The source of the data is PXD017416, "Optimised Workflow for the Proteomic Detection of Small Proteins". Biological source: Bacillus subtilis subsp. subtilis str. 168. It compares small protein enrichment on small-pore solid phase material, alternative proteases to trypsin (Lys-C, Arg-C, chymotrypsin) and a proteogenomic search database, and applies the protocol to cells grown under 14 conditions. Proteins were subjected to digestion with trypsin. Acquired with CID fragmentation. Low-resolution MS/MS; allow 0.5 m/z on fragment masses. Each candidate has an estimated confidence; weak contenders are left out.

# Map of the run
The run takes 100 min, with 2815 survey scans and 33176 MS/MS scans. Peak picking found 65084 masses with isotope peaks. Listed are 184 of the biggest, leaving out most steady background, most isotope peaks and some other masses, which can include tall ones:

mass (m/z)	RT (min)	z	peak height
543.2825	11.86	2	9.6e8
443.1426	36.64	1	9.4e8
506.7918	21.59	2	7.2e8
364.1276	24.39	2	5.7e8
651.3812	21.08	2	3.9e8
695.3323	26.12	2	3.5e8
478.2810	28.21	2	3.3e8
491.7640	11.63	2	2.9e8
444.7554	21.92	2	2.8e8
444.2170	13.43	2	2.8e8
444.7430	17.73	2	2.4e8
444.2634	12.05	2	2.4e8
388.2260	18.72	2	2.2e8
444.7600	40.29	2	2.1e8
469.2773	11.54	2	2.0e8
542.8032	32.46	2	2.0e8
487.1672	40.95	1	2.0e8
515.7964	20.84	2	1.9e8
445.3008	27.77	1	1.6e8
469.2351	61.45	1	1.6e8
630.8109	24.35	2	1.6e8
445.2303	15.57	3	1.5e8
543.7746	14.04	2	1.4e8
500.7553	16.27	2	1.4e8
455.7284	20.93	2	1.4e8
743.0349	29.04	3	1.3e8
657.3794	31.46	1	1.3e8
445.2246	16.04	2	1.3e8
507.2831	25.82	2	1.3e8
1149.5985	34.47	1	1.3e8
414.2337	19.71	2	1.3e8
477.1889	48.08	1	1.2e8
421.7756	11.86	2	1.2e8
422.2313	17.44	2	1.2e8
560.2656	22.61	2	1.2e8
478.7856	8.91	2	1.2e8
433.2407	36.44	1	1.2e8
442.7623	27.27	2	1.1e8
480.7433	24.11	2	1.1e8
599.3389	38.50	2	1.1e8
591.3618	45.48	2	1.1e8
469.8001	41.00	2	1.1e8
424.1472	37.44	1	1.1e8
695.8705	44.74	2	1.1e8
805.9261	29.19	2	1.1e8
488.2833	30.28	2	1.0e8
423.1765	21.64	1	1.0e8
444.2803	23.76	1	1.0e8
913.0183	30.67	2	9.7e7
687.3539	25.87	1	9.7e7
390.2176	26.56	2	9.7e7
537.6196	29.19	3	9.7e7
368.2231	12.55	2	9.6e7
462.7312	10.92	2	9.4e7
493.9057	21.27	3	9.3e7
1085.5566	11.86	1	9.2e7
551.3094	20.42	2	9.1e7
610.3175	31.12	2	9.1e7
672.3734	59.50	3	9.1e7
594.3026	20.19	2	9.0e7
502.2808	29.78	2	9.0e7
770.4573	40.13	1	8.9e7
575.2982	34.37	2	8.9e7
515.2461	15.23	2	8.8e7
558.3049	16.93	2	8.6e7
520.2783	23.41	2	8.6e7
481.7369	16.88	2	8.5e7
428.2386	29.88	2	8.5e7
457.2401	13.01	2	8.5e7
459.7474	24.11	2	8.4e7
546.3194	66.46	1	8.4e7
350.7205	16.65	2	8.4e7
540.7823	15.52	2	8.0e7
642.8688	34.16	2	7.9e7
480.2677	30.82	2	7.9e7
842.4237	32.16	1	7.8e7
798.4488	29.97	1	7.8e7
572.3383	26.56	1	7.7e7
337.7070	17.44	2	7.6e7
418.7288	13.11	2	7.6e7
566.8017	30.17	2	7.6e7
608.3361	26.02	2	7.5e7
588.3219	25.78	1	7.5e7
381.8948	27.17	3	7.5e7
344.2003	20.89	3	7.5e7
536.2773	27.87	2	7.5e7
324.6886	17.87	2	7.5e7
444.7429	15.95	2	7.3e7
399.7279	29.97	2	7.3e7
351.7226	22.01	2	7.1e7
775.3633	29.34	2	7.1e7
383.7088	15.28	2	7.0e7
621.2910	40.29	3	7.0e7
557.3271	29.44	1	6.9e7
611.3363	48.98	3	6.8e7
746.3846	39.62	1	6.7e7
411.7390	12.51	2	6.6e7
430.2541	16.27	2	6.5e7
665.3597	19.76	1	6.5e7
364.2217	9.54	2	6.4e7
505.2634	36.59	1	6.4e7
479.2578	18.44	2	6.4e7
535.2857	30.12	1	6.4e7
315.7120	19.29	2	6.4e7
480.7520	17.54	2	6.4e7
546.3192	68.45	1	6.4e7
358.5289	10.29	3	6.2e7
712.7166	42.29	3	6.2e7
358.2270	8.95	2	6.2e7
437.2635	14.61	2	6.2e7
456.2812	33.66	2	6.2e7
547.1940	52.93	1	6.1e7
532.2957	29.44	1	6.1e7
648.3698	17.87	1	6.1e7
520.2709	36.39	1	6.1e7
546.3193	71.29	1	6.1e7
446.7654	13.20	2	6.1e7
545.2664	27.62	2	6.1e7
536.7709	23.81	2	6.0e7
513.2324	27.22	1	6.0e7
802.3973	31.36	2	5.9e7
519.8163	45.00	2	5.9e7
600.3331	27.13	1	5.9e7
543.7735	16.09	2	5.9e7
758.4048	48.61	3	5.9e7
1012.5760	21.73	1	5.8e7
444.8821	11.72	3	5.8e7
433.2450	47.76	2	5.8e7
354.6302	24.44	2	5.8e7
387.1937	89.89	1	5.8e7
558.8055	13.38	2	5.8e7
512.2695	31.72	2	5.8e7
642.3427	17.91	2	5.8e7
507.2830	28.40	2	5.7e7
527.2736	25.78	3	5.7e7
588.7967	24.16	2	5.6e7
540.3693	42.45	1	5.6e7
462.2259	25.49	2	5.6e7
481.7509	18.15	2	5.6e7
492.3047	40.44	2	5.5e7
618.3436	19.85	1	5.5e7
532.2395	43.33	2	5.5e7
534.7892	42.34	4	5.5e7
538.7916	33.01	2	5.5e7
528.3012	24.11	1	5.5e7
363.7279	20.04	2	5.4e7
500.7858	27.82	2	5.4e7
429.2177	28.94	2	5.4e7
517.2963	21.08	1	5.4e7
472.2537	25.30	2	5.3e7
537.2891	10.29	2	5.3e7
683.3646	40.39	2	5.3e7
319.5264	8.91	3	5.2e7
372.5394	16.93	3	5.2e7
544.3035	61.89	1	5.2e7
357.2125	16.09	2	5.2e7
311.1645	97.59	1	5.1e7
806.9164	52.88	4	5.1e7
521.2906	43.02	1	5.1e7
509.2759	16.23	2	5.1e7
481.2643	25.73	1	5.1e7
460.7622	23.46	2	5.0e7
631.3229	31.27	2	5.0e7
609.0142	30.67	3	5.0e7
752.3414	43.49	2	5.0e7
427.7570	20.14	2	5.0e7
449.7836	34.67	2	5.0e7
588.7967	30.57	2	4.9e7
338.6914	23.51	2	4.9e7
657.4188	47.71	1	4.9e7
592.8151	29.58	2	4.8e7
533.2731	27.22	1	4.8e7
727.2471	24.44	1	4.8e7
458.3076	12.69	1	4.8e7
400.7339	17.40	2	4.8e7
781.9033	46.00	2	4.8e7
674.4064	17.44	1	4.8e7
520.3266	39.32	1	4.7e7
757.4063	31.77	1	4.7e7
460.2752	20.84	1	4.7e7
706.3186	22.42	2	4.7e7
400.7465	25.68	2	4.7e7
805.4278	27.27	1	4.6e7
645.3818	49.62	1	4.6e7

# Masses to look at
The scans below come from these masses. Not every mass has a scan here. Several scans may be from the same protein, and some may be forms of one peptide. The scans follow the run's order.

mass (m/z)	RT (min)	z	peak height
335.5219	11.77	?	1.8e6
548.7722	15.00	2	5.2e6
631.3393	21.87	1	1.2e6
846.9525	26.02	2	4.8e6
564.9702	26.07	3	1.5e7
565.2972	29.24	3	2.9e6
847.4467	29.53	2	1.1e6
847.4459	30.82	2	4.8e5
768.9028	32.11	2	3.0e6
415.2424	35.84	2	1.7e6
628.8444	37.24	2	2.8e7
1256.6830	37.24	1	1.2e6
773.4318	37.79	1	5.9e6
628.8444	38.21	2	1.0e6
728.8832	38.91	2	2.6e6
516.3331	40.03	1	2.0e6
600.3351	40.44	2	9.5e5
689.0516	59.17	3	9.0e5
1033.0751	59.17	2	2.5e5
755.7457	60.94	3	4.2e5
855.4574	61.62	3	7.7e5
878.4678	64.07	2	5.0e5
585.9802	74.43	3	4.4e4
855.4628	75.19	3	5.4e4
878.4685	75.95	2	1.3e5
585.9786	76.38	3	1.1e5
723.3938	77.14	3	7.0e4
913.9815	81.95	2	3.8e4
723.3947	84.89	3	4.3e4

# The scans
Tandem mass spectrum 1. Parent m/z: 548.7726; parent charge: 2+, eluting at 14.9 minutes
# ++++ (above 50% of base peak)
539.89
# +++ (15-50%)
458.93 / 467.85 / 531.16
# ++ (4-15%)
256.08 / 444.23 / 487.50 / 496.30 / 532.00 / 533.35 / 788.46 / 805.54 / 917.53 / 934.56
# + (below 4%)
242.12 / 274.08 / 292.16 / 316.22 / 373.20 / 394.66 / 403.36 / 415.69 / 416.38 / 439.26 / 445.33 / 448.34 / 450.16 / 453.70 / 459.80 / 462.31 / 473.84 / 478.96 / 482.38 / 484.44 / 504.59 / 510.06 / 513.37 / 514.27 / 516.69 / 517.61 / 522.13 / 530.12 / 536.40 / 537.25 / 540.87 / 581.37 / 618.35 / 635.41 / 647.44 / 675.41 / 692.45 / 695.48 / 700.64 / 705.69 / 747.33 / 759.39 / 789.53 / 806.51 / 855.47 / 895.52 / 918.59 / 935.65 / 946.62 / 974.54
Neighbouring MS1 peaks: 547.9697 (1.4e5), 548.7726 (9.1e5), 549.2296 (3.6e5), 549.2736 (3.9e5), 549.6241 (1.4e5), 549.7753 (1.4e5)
Proposed peptide: QIAHNAGLEGS
Match probability: 0.99
Protein: Chaperonin GroEL (groEL, P28598)
Peak identities: y3-18 = 274.08 | y3 = 292.16 | y5-18 = 444.23 | y5-18 isotope = 445.33 | b9-18(2+) = 458.93 | b9(2+) = 467.85 | b10-18(2+) = 487.50 | b10(2+) = 496.30 | y6 = 533.35 | precursor-18(2+) = 539.89 | b6-17 = 618.35 | b6 = 635.41 | b7-17 = 675.41 | b7 = 692.45 | b8-17 = 788.46 | b8-17 isotope = 789.53 | b8 = 805.54 | b8 isotope = 806.51 | y9 = 855.47 | b9-17 = 917.53 | b9-17 isotope = 918.59 | b9 = 934.56 | b9 isotope = 935.65

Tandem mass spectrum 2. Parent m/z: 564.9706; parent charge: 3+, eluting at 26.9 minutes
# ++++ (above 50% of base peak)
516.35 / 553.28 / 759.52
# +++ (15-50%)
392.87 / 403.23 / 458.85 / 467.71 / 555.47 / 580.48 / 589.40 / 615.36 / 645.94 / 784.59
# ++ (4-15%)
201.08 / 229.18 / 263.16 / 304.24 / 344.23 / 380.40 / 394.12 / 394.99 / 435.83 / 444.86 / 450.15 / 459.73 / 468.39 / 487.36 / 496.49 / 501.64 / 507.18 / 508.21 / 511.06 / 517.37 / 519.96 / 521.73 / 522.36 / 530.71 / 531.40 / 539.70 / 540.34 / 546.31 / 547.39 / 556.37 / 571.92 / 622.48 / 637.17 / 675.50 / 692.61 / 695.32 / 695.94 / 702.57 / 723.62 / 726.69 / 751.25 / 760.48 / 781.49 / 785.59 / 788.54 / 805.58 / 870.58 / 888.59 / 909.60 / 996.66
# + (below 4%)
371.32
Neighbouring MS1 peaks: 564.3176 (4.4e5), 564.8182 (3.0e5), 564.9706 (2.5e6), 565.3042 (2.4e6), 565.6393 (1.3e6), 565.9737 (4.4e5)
Compared with scan 1, the neutral mass is about 596.36 Da heavier. Shared peaks include that scan's b8, b9(2+) and b10(2+). Shifted by that mass: that scan's y3 to 888.59 (y8 here).
Proposed peptide: QIAHNAGLEGSVIVER
Match probability: 0.99
Protein: Chaperonin GroEL (groEL, P28598)
Peak identities: y2 = 304.24 | y7(2+) = 380.40 | y3 = 403.23 | y8(2+) = 444.86 | b4 = 450.15 | b9-18(2+) = 458.85 | b9(2+) = 467.71 | b10-18(2+) = 487.36 | b10(2+) = 496.49 | y9(2+) = 501.64 | y4 = 516.35 | y4 isotope = 517.37 | b11(2+) = 539.70 | b5-18 = 546.31 | b5-17 = 547.39 | b12-18(2+) = 580.48 | b12(2+) = 589.40 | y5 = 615.36 | y12(2+) = 622.48 | b13(2+) = 645.94 | b14(2+) = 695.32 | y6 = 702.57 | y14(2+) = 726.69 | y7 = 759.52 | y7 isotope = 760.48 | b8 = 805.58 | y8 = 888.59

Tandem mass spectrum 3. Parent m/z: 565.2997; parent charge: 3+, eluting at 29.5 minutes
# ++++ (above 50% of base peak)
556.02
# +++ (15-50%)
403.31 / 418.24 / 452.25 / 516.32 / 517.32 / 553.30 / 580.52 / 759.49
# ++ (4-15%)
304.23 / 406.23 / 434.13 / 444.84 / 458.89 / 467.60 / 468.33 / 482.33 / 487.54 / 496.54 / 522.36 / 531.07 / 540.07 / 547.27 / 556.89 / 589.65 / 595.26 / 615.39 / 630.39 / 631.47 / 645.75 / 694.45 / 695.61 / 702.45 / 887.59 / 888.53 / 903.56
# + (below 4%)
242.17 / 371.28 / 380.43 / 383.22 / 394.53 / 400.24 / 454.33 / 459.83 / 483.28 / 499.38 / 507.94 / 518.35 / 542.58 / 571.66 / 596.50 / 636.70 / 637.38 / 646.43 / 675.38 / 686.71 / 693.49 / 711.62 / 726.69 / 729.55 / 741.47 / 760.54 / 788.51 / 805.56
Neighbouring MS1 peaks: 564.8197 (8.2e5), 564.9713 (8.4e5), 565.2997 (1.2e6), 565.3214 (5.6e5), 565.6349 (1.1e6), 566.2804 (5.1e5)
Against scan 2, this peptide measures about 0.99 Da heavier. Recurring here: that scan's b13(2+), y2, y3, y4, y5, y6, y7 and y8(2+).
Proposed peptide: QIAHN(+0.98)AGLEGSVIVER
Match probability: 0.60
Alternative assignments: Q(+0.98)IAHNAGLEGSVIVER [0.30]
Protein: Chaperonin GroEL (groEL, P28598)
Peak identities (best match): b2 = 242.17 | y2 = 304.23 | y3 = 403.31 | y8(2+) = 444.84 | b9(2+) = 468.33 | y4-17 = 499.38 | y4 = 516.32 | b5-18 = 547.27 | y5 = 615.39 | b13(2+) = 646.43 | b7-18 = 675.38 | b7 = 693.49 | y6 = 702.45 | y7-18 = 741.47 | y7 = 759.49

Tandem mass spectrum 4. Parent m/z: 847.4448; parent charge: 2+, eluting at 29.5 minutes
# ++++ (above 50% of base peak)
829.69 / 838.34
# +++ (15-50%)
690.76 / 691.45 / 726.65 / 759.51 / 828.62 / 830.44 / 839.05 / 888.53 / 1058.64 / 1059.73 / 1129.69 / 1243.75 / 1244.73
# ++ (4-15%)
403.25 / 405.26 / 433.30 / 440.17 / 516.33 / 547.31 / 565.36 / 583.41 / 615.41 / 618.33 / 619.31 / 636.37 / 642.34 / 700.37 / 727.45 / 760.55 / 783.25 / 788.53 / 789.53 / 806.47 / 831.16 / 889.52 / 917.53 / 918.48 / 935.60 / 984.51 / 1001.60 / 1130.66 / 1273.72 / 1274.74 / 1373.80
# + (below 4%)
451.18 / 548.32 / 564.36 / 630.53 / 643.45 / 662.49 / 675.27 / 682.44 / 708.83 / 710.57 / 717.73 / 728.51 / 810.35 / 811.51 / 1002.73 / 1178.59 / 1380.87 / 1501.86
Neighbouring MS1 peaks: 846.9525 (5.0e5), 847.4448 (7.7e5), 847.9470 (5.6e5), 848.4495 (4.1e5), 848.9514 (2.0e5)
Compared with scan 2, the neutral mass is about 0.99 Da heavier. Shared peaks include scan 2's y3, y4, y5, y7, y8 and y14(2+).
Proposed peptide: Q(+0.98)IAHNAGLEGSVIVER
Match probability: 0.70
Alternative assignments: QIAHN(+0.98)AGLEGSVIVER [0.20]
Protein: Chaperonin GroEL (groEL, P28598)
Peak identities (best match): y3 = 403.25 | b4-18 = 433.30 | b4 = 451.18 | y4 = 516.33 | b5-18 = 547.31 | b5 = 565.36 | y5 = 615.41 | b6-18 = 618.33 | b6 = 636.37 | b7-18 = 675.27 | y13(2+) = 690.76 | y14(2+) = 726.65 | y7 = 759.51 | y7 isotope = 760.55 | b8-18 = 788.53 | b8 = 806.47 | precursor-18(2+) = 838.34 | y8 = 888.53 | y8 isotope = 889.52 | b9-18 = 917.53 | b9 = 935.60 | y9-17 = 984.51 | y9 = 1001.60 | y9 isotope = 1002.73 | y10 = 1058.64 | y10 isotope = 1059.73 | y11 = 1129.69 | y11 isotope = 1130.66 | b12 = 1178.59 | y12 = 1243.75 | y12 isotope = 1244.73 | b13-18 = 1273.72 | b14-17 = 1373.80 | y13 = 1380.87 | b15-18 = 1501.86

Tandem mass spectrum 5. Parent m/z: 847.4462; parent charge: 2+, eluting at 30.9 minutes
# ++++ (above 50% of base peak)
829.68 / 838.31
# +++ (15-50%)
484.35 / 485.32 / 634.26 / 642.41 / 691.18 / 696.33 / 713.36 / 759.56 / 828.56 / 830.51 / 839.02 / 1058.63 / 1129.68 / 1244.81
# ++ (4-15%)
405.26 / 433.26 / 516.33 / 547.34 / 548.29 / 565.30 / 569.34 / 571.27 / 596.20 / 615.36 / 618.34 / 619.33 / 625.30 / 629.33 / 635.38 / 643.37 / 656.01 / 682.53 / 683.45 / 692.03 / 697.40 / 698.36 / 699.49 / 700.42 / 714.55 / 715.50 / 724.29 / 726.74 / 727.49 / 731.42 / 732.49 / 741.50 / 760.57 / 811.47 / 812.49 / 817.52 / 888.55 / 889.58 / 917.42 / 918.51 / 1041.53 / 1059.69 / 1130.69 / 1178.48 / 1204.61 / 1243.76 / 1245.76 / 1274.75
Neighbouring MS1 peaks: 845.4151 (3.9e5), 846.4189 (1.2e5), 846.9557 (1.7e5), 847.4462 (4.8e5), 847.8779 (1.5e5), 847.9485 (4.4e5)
Compared with scan 2, the neutral mass is about 0.99 Da heavier. The peaks in common include scan 2's y4, y5, y7 and y8.
Proposed peptide: QIAHN(+0.98)AGLEGSVIVER
Match probability: 0.75
Alternative assignments: Q(+0.98)IAHNAGLEGSVIVER [0.15]
Protein: Chaperonin GroEL (groEL, P28598)
Peak identities (best match): b4-17 = 433.26 | y4 = 516.33 | b5-18 = 547.34 | b5-17 = 548.29 | b5 = 565.30 | y5 = 615.36 | b6-18 = 618.34 | b6-17 = 619.33 | y7-18 = 741.50 | y7 = 759.56 | y7 isotope = 760.57 | precursor-18(2+) = 838.31 | y8 = 888.55 | y8 isotope = 889.58 | b9-18 = 917.42 | b9-17 = 918.51 | y10-17 = 1041.53 | y10 = 1058.63 | y10 isotope = 1059.69 | y11 = 1129.68 | y11 isotope = 1130.69 | b12 = 1178.48 | y12 = 1244.81 | y12 isotope = 1245.76 | b13-17 = 1274.75

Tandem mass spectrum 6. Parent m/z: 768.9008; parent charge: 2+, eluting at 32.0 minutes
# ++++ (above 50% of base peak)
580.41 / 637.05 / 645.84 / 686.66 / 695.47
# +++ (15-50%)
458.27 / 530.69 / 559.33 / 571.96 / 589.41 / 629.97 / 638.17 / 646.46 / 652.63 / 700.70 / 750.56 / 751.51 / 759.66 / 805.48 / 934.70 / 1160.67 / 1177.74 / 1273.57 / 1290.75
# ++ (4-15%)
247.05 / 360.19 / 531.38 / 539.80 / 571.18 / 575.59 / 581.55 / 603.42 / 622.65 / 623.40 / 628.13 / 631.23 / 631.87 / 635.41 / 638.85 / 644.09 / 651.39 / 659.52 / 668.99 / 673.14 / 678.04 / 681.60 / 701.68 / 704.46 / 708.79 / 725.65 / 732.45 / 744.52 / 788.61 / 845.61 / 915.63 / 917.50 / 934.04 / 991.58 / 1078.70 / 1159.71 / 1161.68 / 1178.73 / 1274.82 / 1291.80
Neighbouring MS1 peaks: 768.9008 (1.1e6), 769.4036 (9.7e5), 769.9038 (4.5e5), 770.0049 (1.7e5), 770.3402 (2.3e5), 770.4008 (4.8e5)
Compared with scan 2, the neutral mass is about 156.10 Da lighter. Shared peaks include scan 2's b8, b12(2+), b13(2+) and b14(2+). Shifted by that mass: that scan's y3 to 247.05 (y2 here), y4 to 360.19 (y3 here), y7 to 603.42 (y6 here), y8 to 732.45 (y7 here).
Proposed peptide: QIAHNAGLEGSVIVE
Match probability: 0.99
Protein: Chaperonin GroEL (groEL, P28598)
Peak identities: y2 = 247.05 | y3 = 360.19 | b12(2+) = 589.41 | y6 = 603.42 | b6 = 635.41 | b13(2+) = 645.84 | b14(2+) = 695.47 | y7 = 732.45 | b8 = 805.48 | y8 = 845.61 | b9-17 = 917.50 | b9 = 934.70 | b10 = 991.58 | b11 = 1078.70 | b12-18 = 1159.71 | b12-17 = 1160.67 | b12-17 isotope = 1161.68 | b12 = 1177.74 | b12 isotope = 1178.73 | b13 = 1290.75 | b13 isotope = 1291.80

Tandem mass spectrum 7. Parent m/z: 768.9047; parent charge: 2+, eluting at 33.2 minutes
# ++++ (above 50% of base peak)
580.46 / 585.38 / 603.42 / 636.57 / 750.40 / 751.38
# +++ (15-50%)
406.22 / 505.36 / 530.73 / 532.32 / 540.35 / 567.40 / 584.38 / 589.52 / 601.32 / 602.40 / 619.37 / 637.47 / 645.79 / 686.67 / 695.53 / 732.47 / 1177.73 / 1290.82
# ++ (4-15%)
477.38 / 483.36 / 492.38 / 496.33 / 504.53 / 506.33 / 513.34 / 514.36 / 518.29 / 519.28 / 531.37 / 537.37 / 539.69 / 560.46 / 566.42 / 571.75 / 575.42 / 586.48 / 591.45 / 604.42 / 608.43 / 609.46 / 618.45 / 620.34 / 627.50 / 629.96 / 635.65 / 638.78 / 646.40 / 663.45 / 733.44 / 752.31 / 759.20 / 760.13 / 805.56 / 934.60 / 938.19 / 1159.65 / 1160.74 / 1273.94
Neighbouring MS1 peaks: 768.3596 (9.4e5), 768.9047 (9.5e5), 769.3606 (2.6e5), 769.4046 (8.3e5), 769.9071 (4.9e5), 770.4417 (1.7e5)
The same precursor as scan 6. The peaks in common include that scan's b6, b8, b9, b12, b12(2+), b13, y6 and y7.
Proposed peptide: QIAHNAGLEGSVIVE
Match probability: 0.99
Protein: Chaperonin GroEL (groEL, P28598)
Peak identities: b12(2+) = 589.52 | y6 = 603.42 | y6 isotope = 604.42 | b6-17 = 618.45 | b6 = 635.65 | y7 = 732.47 | y7 isotope = 733.44 | b8 = 805.56 | b9 = 934.60 | b12-18 = 1159.65 | b12-17 = 1160.74 | b12 = 1177.73 | b13 = 1290.82

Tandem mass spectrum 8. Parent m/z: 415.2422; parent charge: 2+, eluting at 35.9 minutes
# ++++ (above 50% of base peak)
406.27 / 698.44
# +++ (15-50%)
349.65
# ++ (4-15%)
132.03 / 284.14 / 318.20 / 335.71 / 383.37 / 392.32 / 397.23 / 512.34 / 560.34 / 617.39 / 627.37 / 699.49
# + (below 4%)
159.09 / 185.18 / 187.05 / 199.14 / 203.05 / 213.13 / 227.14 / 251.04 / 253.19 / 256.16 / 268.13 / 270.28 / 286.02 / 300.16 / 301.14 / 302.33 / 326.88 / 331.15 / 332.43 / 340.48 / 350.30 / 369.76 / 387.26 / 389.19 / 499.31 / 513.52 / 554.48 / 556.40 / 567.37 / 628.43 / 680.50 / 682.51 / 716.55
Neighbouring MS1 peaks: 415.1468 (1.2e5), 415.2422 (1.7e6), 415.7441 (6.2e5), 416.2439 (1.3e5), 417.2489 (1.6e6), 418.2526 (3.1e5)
Proposed peptide: LRIEDAL
Match probability: 0.99
Protein: Chaperonin GroEL (groEL, P28598)
Peak identities: y1 = 132.03 | y2 = 203.05 | b2-17 = 253.19 | b2 = 270.28 | y3 = 318.20 | b6(2+) or y6-18(2+) = 349.65 | b3 = 383.37 | precursor-18(2+) = 406.27 | b4 = 512.34 | b4 isotope = 513.52 | y5 = 560.34 | b5 = 627.37 | b5 isotope = 628.43 | b6 = 698.44 | b6 isotope = 699.49

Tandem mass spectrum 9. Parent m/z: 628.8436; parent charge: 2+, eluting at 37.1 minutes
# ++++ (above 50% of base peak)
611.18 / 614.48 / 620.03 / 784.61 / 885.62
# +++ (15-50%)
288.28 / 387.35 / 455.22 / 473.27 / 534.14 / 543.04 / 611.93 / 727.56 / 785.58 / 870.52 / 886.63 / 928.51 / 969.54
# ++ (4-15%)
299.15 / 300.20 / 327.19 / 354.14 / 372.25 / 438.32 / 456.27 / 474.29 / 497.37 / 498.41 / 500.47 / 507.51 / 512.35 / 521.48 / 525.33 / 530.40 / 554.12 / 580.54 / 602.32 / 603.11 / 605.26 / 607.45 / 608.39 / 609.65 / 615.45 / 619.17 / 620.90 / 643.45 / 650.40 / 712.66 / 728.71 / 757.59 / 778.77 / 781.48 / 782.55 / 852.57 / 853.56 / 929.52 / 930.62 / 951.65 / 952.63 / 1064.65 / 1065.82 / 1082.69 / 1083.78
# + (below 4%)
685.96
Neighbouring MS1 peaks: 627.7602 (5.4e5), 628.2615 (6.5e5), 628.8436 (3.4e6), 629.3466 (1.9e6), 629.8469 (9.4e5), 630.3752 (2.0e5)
Proposed peptide: GDAQTGINIVLR
Match probability: 0.90
Protein: Chaperonin GroEL (groEL, P28598)
Peak identities: y2 = 288.28 | b4-18 = 354.14 | b4 = 372.25 | y3 = 387.35 | b5-18 = 455.22 | b5 = 473.27 | b5 isotope = 474.29 | y9-18(2+) = 498.41 | y4 = 500.47 | y9(2+) = 507.51 | b6-18 = 512.35 | b6 = 530.40 | y10-18(2+) = 534.14 | y10(2+) = 543.04 | y5 = 614.48 | y5 isotope = 615.45 | precursor-18(2+) = 620.03 | b7 = 643.45 | y6 = 727.56 | y6 isotope = 728.71 | y7 = 784.61 | y7 isotope = 785.58 | b9-18 = 852.57 | b9-17 = 853.56 | b9 = 870.52 | y8 = 885.62 | y8 isotope = 886.63 | b10-18 = 951.65 | b10 = 969.54 | b11-18 = 1064.65 | b11-18 isotope = 1065.82 | b11 = 1082.69 | b11 isotope = 1083.78

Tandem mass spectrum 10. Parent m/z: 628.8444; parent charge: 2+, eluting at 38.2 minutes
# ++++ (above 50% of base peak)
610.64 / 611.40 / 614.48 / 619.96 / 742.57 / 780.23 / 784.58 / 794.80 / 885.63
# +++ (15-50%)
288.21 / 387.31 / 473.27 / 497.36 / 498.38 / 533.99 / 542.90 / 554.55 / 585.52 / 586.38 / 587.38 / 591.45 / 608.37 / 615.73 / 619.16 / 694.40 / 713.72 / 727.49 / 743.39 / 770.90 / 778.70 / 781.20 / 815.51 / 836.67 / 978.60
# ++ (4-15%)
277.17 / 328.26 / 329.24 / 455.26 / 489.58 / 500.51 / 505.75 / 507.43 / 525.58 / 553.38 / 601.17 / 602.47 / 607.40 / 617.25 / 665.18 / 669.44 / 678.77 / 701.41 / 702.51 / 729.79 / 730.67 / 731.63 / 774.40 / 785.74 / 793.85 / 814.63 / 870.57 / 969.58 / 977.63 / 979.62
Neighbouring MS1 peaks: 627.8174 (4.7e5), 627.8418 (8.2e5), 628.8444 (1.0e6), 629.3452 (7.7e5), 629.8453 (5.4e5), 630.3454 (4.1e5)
The same precursor as scan 9. Shared peaks include scan 9's y3, y4, y5, y6, y7, y8, y9(2+) and y10(2+).
Proposed peptide: GDAQTGINIVLR
Match probability: 0.90
Protein: Chaperonin GroEL (groEL, P28598)
Peak identities: y2 = 288.21 | y3 = 387.31 | b5-18 = 455.26 | b5 = 473.27 | y4 = 500.51 | y9(2+) = 507.43 | y10(2+) = 542.90 | y5 = 614.48 | precursor-18(2+) = 619.96 | y6 = 727.49 | y7 = 784.58 | y7 isotope = 785.74 | b9 = 870.57 | y8 = 885.63 | b10 = 969.58

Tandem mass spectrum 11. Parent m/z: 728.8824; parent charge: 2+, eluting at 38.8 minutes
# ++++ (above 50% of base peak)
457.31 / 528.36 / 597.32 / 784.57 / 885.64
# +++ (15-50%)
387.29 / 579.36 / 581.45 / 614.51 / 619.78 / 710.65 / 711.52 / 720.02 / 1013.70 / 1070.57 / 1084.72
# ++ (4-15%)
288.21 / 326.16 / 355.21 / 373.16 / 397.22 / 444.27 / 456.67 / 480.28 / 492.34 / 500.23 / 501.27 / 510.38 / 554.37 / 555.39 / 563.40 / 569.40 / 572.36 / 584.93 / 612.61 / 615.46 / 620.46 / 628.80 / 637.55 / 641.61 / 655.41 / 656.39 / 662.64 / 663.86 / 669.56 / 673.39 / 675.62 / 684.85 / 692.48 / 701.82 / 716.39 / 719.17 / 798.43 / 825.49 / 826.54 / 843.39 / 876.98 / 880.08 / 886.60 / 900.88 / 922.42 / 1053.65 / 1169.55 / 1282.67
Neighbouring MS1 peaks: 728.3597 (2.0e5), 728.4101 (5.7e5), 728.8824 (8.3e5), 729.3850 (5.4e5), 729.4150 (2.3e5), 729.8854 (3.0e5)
Compared with scan 10, the neutral mass is about 200.08 Da heavier. Shared peaks include that scan's y2, y3, y5, y7 and y8. Shifted by that mass: that scan's b5 to 673.39 (b7 here), b9 to 1070.57 (b11 here), b10 to 1169.55 (b12 here).
Proposed peptide: AEGDAQTGINIVLR
Match probability: 0.90
Protein: Chaperonin GroEL (groEL, P28598)
Peak identities: y2 = 288.21 | b4-18 = 355.21 | b4 = 373.16 | y3 = 387.29 | b5 = 444.27 | b6-18 = 554.37 | b6-17 = 555.39 | b6 = 572.36 | y5 = 614.51 | y5 isotope = 615.46 | b7-18 = 655.41 | b7 = 673.39 | precursor-18(2+) = 720.02 | y7 = 784.57 | b9-18 = 825.49 | b9 = 843.39 | y8 = 885.64 | y8 isotope = 886.60 | y9 = 1013.70 | b11-17 = 1053.65 | b11 = 1070.57 | y10 = 1084.72 | b12 = 1169.55 | b13 = 1282.67

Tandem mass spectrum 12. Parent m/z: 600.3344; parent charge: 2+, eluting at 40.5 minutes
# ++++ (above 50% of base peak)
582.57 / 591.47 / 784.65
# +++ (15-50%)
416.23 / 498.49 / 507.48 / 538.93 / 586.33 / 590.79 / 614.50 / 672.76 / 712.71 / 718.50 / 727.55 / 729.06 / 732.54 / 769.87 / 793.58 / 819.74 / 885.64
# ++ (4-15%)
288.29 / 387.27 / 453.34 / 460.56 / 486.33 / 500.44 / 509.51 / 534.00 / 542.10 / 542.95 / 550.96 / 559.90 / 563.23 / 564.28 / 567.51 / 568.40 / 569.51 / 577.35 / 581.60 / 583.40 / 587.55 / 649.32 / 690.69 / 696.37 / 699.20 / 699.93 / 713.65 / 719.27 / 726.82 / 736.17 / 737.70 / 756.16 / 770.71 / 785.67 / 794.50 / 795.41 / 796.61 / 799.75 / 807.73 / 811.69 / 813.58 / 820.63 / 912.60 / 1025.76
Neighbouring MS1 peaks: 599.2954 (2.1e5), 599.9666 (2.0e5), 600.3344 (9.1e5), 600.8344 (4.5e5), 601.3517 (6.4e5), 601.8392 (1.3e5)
Compared with scan 9, the neutral mass is about 57.02 Da lighter. The peaks in common include that scan's y3, y4, y5, y6, y7, y8, y9(2+) and y10(2+). Moved by the same mass: scan 9's b5 to 416.23 (b4 here), b7 to 586.33 (b6 here), b9 to 813.58 (b8 here), b10 to 912.60 (b9 here), b11 to 1025.76 (b10 here).
Proposed peptide: DAQTGINIVLR
Match probability: 0.99
Protein: Chaperonin GroEL (groEL, P28598)
Peak identities: y2 = 288.29 | y3 = 387.27 | b4 = 416.23 | y4 = 500.44 | y9(2+) = 507.48 | y10(2+) = 542.95 | b6 = 586.33 | precursor-18(2+) = 591.47 | y5 = 614.50 | y6 = 727.55 | y7 = 784.65 | y7 isotope = 785.67 | b8-17 = 796.61 | b8 = 813.58 | y8 = 885.64 | b9 = 912.60 | b10 = 1025.76

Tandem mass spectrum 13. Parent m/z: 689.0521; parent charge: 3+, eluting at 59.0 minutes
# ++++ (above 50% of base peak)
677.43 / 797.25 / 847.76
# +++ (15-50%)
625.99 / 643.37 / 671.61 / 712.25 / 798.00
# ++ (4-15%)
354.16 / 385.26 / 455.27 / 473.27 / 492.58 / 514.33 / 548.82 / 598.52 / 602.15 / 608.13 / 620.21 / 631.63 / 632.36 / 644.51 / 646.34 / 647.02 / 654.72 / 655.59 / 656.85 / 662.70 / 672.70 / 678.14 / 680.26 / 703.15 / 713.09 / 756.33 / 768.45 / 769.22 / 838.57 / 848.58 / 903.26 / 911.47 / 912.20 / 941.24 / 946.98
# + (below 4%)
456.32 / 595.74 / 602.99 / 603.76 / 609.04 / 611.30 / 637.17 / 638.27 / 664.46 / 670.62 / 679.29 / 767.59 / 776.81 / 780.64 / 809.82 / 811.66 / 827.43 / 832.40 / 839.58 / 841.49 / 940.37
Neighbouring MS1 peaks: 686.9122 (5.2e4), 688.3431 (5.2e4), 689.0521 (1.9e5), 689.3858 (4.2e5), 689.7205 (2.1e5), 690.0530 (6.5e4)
Proposed peptide: GDAQTGINIVLRALEEPIR
Match probability: 0.99
Protein: Chaperonin GroEL (groEL, P28598)
Peak identities: y3 = 385.26 | b5 = 473.27 | y4 = 514.33 | y10(2+) = 598.52 | y16-18(3+) = 602.15 | y16(3+) = 608.13 | b12(2+) = 620.21 | y5 or b7 = 643.37 | y12(2+) or b14(2+) = 712.25 | y14(2+) = 797.25 | y7 = 827.43 | y15(2+) = 847.76

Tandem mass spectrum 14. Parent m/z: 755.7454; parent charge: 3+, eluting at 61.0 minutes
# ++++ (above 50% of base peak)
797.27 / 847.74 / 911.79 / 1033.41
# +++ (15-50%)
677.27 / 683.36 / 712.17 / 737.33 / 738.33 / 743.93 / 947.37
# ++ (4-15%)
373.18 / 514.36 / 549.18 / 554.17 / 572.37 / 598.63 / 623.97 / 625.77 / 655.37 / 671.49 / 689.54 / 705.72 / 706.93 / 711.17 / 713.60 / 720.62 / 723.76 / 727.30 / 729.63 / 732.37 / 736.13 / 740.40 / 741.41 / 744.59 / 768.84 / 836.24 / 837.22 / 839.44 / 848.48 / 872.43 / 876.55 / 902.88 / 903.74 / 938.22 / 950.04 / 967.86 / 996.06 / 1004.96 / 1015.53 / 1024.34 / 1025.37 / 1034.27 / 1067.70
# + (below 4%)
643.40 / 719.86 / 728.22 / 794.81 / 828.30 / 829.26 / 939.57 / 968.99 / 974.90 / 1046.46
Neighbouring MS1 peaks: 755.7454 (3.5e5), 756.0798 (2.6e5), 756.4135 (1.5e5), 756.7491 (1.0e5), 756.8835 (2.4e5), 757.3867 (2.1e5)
Compared with scan 13, the neutral mass is about 200.08 Da heavier. Recurring here: scan 13's y4, y10(2+), y14(2+) and y15(2+). Moved by the same mass, divided by the ion's charge: that scan's b12(2+) to 719.86 (b14(2+) here).
Proposed peptide: AEGDAQTGINIVLRALEEPIR
Match probability: 0.99
Protein: Chaperonin GroEL (groEL, P28598)
Peak identities: b4 = 373.18 | y4 = 514.36 | b6-18 = 554.17 | b6 = 572.37 | y10(2+) = 598.63 | y5 = 643.40 | b7-18 or y11(2+) = 655.37 | y12(2+) = 712.17 | b14(2+) = 719.86 | y14(2+) = 797.27 | y15(2+) = 847.74 | b17(2+) = 876.55 | y16(2+) = 911.79 | y17(2+) = 947.37 | y18(2+) = 1004.96 | y19(2+) = 1033.41

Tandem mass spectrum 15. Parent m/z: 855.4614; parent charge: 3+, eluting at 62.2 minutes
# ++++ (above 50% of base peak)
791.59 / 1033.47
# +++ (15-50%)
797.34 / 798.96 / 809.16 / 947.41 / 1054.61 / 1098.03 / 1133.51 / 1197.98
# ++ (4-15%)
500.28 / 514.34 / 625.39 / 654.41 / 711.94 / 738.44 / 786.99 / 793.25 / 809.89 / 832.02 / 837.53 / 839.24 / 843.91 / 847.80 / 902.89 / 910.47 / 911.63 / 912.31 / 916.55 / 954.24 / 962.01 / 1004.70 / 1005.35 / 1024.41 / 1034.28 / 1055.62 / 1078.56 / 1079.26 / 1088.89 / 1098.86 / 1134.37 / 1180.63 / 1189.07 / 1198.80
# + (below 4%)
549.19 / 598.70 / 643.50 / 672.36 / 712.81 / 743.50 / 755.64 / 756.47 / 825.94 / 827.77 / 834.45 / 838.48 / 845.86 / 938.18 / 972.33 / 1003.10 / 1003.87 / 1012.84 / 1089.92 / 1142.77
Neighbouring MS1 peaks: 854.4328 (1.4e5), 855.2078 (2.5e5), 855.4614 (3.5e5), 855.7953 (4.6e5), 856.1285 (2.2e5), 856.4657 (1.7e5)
Compared with scan 14, the neutral mass is about 299.15 Da heavier. Recurring here: that scan's y4, y12(2+), y14(2+), y15(2+), y16(2+), y17(2+), y18(2+) and y19(2+). Shifted by that mass: scan 14's b4 to 672.36 (b7 here).
Proposed peptide: AVEAEGDAQTGINIVLRALEEPIR
Match probability: 0.99
Protein: Chaperonin GroEL (groEL, P28598)
Peak identities: b5 = 500.28 | y4 = 514.34 | b7 = 672.36 | y12(2+) = 711.94 | y6-18 = 738.44 | y6 = 756.47 | b16(2+) = 791.59 | y14(2+) = 797.34 | y22(3+) = 798.96 | y15(2+) = 847.80 | y16(2+) = 911.63 | y17(2+) = 947.41 | b10 = 972.33 | y18(2+) = 1004.70 | y19-18(2+) or y19-17(2+) = 1024.41 | y19(2+) = 1033.47 | y9-18 = 1078.56 | y20(2+) = 1098.03 | y21(2+) = 1133.51 | y22(2+) = 1197.98

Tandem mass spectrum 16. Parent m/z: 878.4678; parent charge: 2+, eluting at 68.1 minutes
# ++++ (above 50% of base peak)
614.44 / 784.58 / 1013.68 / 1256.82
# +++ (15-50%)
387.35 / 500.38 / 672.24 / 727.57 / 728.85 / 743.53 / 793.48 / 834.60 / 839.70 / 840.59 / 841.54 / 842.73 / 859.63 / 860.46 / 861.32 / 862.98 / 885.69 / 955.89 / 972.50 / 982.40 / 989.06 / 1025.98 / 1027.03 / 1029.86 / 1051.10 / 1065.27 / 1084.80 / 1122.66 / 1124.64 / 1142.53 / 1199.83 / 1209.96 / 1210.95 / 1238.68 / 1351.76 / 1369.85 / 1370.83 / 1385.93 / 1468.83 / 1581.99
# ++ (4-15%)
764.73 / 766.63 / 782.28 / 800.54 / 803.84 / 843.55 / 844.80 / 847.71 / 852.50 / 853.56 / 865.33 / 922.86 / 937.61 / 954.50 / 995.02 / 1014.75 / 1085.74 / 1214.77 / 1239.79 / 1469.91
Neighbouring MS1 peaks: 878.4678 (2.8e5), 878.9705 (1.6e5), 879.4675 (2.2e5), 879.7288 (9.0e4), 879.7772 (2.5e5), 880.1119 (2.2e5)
Relative to scan 11, the neutral mass is about 299.17 Da heavier. Shared peaks include that scan's y3, y5, y7, y8, y9 and y10. Shifted by that mass: that scan's b5 to 743.53 (b8 here), b7 to 972.50 (b10 here), b9 to 1142.53 (b12 here), b11 to 1369.85 (b14 here), b12 to 1468.83 (b15 here).
Proposed peptide: AVEAEGDAQTGINIVLR
Match probability: 0.99
Protein: Chaperonin GroEL (groEL, P28598)
Peak identities: y3 = 387.35 | b5 or y4 = 500.38 | y5 = 614.44 | y6 = 727.57 | b8 = 743.53 | y7-18 = 766.63 | y7 = 784.58 | y15(2+) = 793.48 | b9-18 = 853.56 | y8 = 885.69 | b10-18 = 954.50 | b10 = 972.50 | y9 = 1013.68 | y9 isotope = 1014.75 | y10 = 1084.80 | y10 isotope = 1085.74 | b12-18 = 1124.64 | b12 = 1142.53 | y11 = 1199.83 | b13-18 = 1238.68 | y12 = 1256.82 | b14-18 = 1351.76 | b14 = 1369.85 | b14 isotope = 1370.83 | y13 = 1385.93 | b15 = 1468.83 | b15 isotope = 1469.91 | b16 = 1581.99

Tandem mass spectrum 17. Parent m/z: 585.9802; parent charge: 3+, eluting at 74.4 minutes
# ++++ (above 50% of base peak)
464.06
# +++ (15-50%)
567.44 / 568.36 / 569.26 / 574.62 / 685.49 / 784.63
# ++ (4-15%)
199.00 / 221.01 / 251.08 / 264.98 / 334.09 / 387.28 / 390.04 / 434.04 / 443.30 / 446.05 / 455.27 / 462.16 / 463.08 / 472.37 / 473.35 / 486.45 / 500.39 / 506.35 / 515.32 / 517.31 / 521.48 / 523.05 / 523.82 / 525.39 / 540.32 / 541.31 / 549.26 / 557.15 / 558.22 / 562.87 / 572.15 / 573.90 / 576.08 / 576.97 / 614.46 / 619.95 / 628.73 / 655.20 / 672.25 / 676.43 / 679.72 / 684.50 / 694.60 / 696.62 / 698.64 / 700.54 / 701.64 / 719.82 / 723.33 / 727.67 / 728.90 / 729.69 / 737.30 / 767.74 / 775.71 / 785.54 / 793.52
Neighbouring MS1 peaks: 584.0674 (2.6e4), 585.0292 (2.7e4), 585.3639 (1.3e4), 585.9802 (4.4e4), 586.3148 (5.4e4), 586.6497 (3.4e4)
Same neutral mass as scan 16, in a different charge state, but 6 min later. Recurring here: that scan's y3, y5, y7 and y15(2+).
Proposed peptide: AVEAEGDAQTGINIVLR
Match probability: 0.99
Protein: Chaperonin GroEL (groEL, P28598)
Peak identities: y3 = 387.28 | y8(2+) = 443.30 | y4 = 500.39 | b6 = 557.15 | b12-18(2+) = 562.87 | b12(2+) = 572.15 | y5 = 614.46 | b13-18(2+) or y12-18(2+) = 619.95 | b13(2+) or y12(2+) = 628.73 | b7 = 672.25 | b14(2+) = 685.49 | y14(2+) = 728.90 | y7 = 784.63 | y7 isotope = 785.54 | y15(2+) = 793.52

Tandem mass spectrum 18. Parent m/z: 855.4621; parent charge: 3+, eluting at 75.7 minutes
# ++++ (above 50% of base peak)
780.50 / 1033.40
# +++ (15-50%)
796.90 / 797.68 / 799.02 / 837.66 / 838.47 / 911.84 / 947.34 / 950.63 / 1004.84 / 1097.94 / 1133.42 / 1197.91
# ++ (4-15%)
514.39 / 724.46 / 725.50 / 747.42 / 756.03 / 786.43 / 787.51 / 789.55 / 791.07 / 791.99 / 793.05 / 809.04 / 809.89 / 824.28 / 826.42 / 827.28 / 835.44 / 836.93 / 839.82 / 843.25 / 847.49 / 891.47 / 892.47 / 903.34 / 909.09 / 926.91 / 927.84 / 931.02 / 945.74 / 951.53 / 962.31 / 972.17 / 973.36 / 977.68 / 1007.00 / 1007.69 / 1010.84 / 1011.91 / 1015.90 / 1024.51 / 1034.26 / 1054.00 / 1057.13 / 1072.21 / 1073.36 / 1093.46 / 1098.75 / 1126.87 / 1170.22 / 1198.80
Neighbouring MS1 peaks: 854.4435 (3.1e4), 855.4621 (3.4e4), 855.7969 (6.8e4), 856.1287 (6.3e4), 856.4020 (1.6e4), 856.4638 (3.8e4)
Same precursor as scan 15, but 13 min later. Shared peaks include scan 15's y15(2+), y16(2+), y17(2+), y18(2+), y19(2+), y20(2+), y21(2+) and y22(2+).
Proposed peptide: AVEAEGDAQTGINIVLRALEEPIR
Match probability: 0.99
Protein: Chaperonin GroEL (groEL, P28598)
Peak identities: y4 = 514.39 | y14(2+) = 796.90 | y15(2+) = 847.49 | y16(2+) = 911.84 | y17(2+) = 947.34 | y18(2+) = 1004.84 | y19(2+) = 1033.40 | y20(2+) = 1097.94 | y21(2+) = 1133.42 | y22(2+) = 1197.91

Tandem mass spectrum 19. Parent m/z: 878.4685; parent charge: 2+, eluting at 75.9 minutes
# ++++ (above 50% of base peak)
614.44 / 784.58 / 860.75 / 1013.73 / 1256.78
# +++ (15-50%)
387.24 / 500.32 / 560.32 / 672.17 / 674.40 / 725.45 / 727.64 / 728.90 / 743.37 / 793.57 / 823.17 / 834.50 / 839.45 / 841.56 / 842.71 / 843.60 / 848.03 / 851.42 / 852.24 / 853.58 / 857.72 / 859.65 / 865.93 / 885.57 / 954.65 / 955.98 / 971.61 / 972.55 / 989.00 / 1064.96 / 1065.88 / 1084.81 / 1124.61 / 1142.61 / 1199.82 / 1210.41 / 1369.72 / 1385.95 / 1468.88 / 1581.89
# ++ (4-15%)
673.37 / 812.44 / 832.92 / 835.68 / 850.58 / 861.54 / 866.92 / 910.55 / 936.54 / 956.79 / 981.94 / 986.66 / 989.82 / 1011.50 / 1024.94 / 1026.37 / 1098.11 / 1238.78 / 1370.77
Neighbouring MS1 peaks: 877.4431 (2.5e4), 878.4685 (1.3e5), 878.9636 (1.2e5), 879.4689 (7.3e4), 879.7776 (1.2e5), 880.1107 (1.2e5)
The same precursor as scan 16, but 8 min later. Shared peaks include scan 16's y7, y8, y9, y10, y11, y12, y13 and y15(2+).
Proposed peptide: AVEAEGDAQTGINIVLR
Match probability: 0.99
Protein: Chaperonin GroEL (groEL, P28598)
Peak identities: y3 = 387.24 | b5 = 500.32 | y5 = 614.44 | b8-18 = 725.45 | y6 = 727.64 | y14(2+) = 728.90 | b8 = 743.37 | y7 = 784.58 | y15(2+) = 793.57 | y8 = 885.57 | b10 = 972.55 | b11-18 = 1011.50 | y9 = 1013.73 | y10 = 1084.81 | b12-18 = 1124.61 | b12 = 1142.61 | y11 = 1199.82 | y12 = 1256.78 | b14 = 1369.72 | b14 isotope = 1370.77 | y13 = 1385.95 | b15 = 1468.88 | b16 = 1581.89

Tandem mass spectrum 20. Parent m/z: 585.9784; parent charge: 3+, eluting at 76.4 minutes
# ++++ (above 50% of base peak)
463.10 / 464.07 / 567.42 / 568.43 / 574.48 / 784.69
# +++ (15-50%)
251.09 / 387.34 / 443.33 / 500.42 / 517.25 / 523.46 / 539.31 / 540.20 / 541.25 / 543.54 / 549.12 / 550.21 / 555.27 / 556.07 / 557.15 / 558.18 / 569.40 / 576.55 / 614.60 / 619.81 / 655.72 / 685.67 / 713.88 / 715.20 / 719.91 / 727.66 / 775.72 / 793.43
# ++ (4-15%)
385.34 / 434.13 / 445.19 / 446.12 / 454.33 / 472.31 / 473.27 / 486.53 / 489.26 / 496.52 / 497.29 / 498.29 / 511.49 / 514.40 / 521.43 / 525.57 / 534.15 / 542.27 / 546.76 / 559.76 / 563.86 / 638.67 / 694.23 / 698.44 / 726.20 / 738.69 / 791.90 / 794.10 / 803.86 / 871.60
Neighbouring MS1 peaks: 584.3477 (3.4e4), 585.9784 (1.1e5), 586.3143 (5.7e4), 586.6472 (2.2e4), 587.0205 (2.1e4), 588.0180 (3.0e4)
Same precursor as scan 17, but 2 min later. Shared peaks include scan 17's b14(2+), y3, y5 and y7.
Proposed peptide: AVEAEGDAQTGINIVLR
Match probability: 0.99
Protein: Chaperonin GroEL (groEL, P28598)
Peak identities: y3 = 387.34 | b5 or y4 = 500.42 | y5 = 614.60 | b14(2+) = 685.67 | y6 = 727.66 | y7 = 784.69 | b9 = 871.60

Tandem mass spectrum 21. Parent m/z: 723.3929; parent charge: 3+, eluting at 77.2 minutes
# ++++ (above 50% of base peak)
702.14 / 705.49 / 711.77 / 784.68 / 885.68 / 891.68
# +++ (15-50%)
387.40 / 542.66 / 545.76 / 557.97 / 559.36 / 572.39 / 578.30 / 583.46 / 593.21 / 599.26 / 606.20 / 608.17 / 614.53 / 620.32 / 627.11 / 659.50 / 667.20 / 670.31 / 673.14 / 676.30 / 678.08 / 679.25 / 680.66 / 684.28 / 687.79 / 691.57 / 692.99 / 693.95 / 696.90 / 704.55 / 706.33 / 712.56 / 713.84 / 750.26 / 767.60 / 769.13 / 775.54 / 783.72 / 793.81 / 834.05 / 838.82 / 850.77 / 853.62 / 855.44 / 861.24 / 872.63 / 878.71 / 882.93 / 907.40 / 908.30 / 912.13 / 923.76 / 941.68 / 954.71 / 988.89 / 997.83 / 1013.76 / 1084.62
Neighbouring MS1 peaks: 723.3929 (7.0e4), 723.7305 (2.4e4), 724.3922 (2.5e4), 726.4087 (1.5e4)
Compared with scan 19, this peptide measures about 412.23 Da heavier. Recurring here: scan 19's y3, y5, y7, y8, y9 and y15(2+).
Proposed peptide: NKVAAVEAEGDAQTGINIVLR
Match probability: 0.99
Protein: Chaperonin GroEL (groEL, P28598)
Peak identities: y3 = 387.40 | b12(2+) = 578.30 | b6 = 583.46 | y5 = 614.53 | b14(2+) = 692.99 | y7-17 = 767.60 | b16-18(2+) = 769.13 | y7 = 784.68 | y15(2+) = 793.81 | y17(2+) = 878.71 | y8 = 885.68 | b18(2+) = 891.68 | b20(2+) = 997.83 | y9 = 1013.76 | b11 = 1084.62

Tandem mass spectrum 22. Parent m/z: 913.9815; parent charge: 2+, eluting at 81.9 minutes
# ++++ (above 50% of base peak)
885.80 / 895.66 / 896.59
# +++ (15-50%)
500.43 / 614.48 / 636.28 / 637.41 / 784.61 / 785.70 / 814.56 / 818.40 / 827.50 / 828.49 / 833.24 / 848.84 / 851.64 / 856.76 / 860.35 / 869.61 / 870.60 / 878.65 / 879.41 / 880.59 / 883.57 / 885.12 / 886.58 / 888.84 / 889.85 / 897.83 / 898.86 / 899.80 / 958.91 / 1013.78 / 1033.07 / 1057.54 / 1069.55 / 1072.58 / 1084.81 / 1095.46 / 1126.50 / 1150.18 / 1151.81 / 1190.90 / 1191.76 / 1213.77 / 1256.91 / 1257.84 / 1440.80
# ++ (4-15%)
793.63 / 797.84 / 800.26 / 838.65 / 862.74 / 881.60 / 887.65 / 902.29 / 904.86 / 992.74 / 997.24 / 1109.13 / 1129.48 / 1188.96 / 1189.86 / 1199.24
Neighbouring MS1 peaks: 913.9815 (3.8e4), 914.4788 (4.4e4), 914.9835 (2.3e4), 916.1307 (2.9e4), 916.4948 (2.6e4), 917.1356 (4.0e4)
Compared with scan 19, this peptide measures about 71.03 Da heavier. The peaks in common include scan 19's y5, y7, y8, y9, y10, y12 and y15(2+). Moved by the same mass: that scan's b8 to 814.56 (b9 here), b12 to 1213.77 (b13 here), b14 to 1440.80 (b15 here).
Proposed peptide: AAVEAEGDAQTGINIVLR
Match probability: 0.99
Protein: Chaperonin GroEL (groEL, P28598)
Peak identities: y4 = 500.43 | y5 = 614.48 | y7 = 784.61 | y7 isotope = 785.70 | y15(2+) = 793.63 | b9 = 814.56 | y17(2+) = 878.65 | y8 = 885.80 | y9 = 1013.78 | y10 = 1084.81 | b13 = 1213.77 | y12 = 1256.91 | y12 isotope = 1257.84 | b15 = 1440.80

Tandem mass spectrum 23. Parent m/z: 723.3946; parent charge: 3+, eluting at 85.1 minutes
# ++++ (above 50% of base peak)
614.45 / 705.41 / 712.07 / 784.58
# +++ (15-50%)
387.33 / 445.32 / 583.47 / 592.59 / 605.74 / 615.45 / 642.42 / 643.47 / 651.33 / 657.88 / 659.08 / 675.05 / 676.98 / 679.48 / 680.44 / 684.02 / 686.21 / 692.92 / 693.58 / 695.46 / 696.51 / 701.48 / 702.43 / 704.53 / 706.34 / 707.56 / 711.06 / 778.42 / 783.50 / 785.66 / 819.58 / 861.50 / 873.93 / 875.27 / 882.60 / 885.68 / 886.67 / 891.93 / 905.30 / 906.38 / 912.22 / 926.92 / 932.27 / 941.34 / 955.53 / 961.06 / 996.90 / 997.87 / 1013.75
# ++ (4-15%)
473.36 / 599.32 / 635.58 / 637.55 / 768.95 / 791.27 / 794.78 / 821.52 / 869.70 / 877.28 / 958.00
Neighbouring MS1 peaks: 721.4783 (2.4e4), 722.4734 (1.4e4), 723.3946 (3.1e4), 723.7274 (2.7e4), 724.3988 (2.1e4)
Same precursor as scan 21, but 8 min later. The peaks in common include scan 21's b14(2+), b18(2+), b20(2+), y3, y5, y7, y8 and y9.
Proposed peptide: NKVAAVEAEGDAQTGINIVLR
Match probability: 0.99
Protein: Chaperonin GroEL (groEL, P28598)
Peak identities: y3 = 387.33 | b6 = 583.47 | y5 = 614.45 | y5 isotope = 615.45 | b13(2+) = 642.42 | b14(2+) = 692.92 | b7-17 = 695.46 | b8 = 783.50 | y7 = 784.58 | y7 isotope = 785.66 | y8 = 885.68 | y8 isotope = 886.67 | b18(2+) = 891.93 | b19(2+) = 941.34 | b20(2+) = 997.87 | y9 = 1013.75

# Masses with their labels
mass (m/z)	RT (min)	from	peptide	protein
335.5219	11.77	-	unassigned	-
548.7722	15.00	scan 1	QIAHNAGLEGS	groEL
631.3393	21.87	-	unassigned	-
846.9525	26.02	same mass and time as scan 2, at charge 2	QIAHNAGLEGSVIVER	groEL
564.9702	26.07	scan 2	QIAHNAGLEGSVIVER	groEL
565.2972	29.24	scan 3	QIAHN(+0.98)AGLEGSVIVER (site uncertain)	groEL
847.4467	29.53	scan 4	Q(+0.98)IAHNAGLEGSVIVER (site uncertain)	groEL
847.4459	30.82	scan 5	QIAHN(+0.98)AGLEGSVIVER (site uncertain)	groEL
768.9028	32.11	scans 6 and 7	QIAHNAGLEGSVIVE	groEL
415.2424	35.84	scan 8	LRIEDAL	groEL
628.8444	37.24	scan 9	GDAQTGINIVLR	groEL
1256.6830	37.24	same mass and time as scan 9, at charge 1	GDAQTGINIVLR	groEL
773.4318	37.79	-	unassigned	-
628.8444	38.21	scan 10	GDAQTGINIVLR	groEL
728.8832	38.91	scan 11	AEGDAQTGINIVLR	groEL
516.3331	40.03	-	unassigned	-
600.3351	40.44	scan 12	DAQTGINIVLR	groEL
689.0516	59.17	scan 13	GDAQTGINIVLRALEEPIR	groEL
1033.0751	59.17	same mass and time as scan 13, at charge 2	GDAQTGINIVLRALEEPIR	groEL
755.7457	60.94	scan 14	AEGDAQTGINIVLRALEEPIR	groEL
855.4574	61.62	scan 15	AVEAEGDAQTGINIVLRALEEPIR	groEL
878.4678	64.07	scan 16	AVEAEGDAQTGINIVLR	groEL
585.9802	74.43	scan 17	AVEAEGDAQTGINIVLR	groEL
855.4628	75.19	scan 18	AVEAEGDAQTGINIVLRALEEPIR	groEL
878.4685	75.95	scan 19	AVEAEGDAQTGINIVLR	groEL
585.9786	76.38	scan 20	AVEAEGDAQTGINIVLR	groEL
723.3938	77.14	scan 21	NKVAAVEAEGDAQTGINIVLR	groEL
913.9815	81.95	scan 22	AAVEAEGDAQTGINIVLR	groEL
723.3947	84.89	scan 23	NKVAAVEAEGDAQTGINIVLR	groEL

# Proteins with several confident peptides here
- Scans 1, 2, 3, 4, 5, 6, 7, 8, 9, 10, 11, 12, 13, 14, 15, 16, 17, 18, 19, 20, 21, 22 and 23: 13 peptides of Chaperonin GroEL (groEL, P28598). These scans cover residues 392-398 and 422-465 of its 544 residues.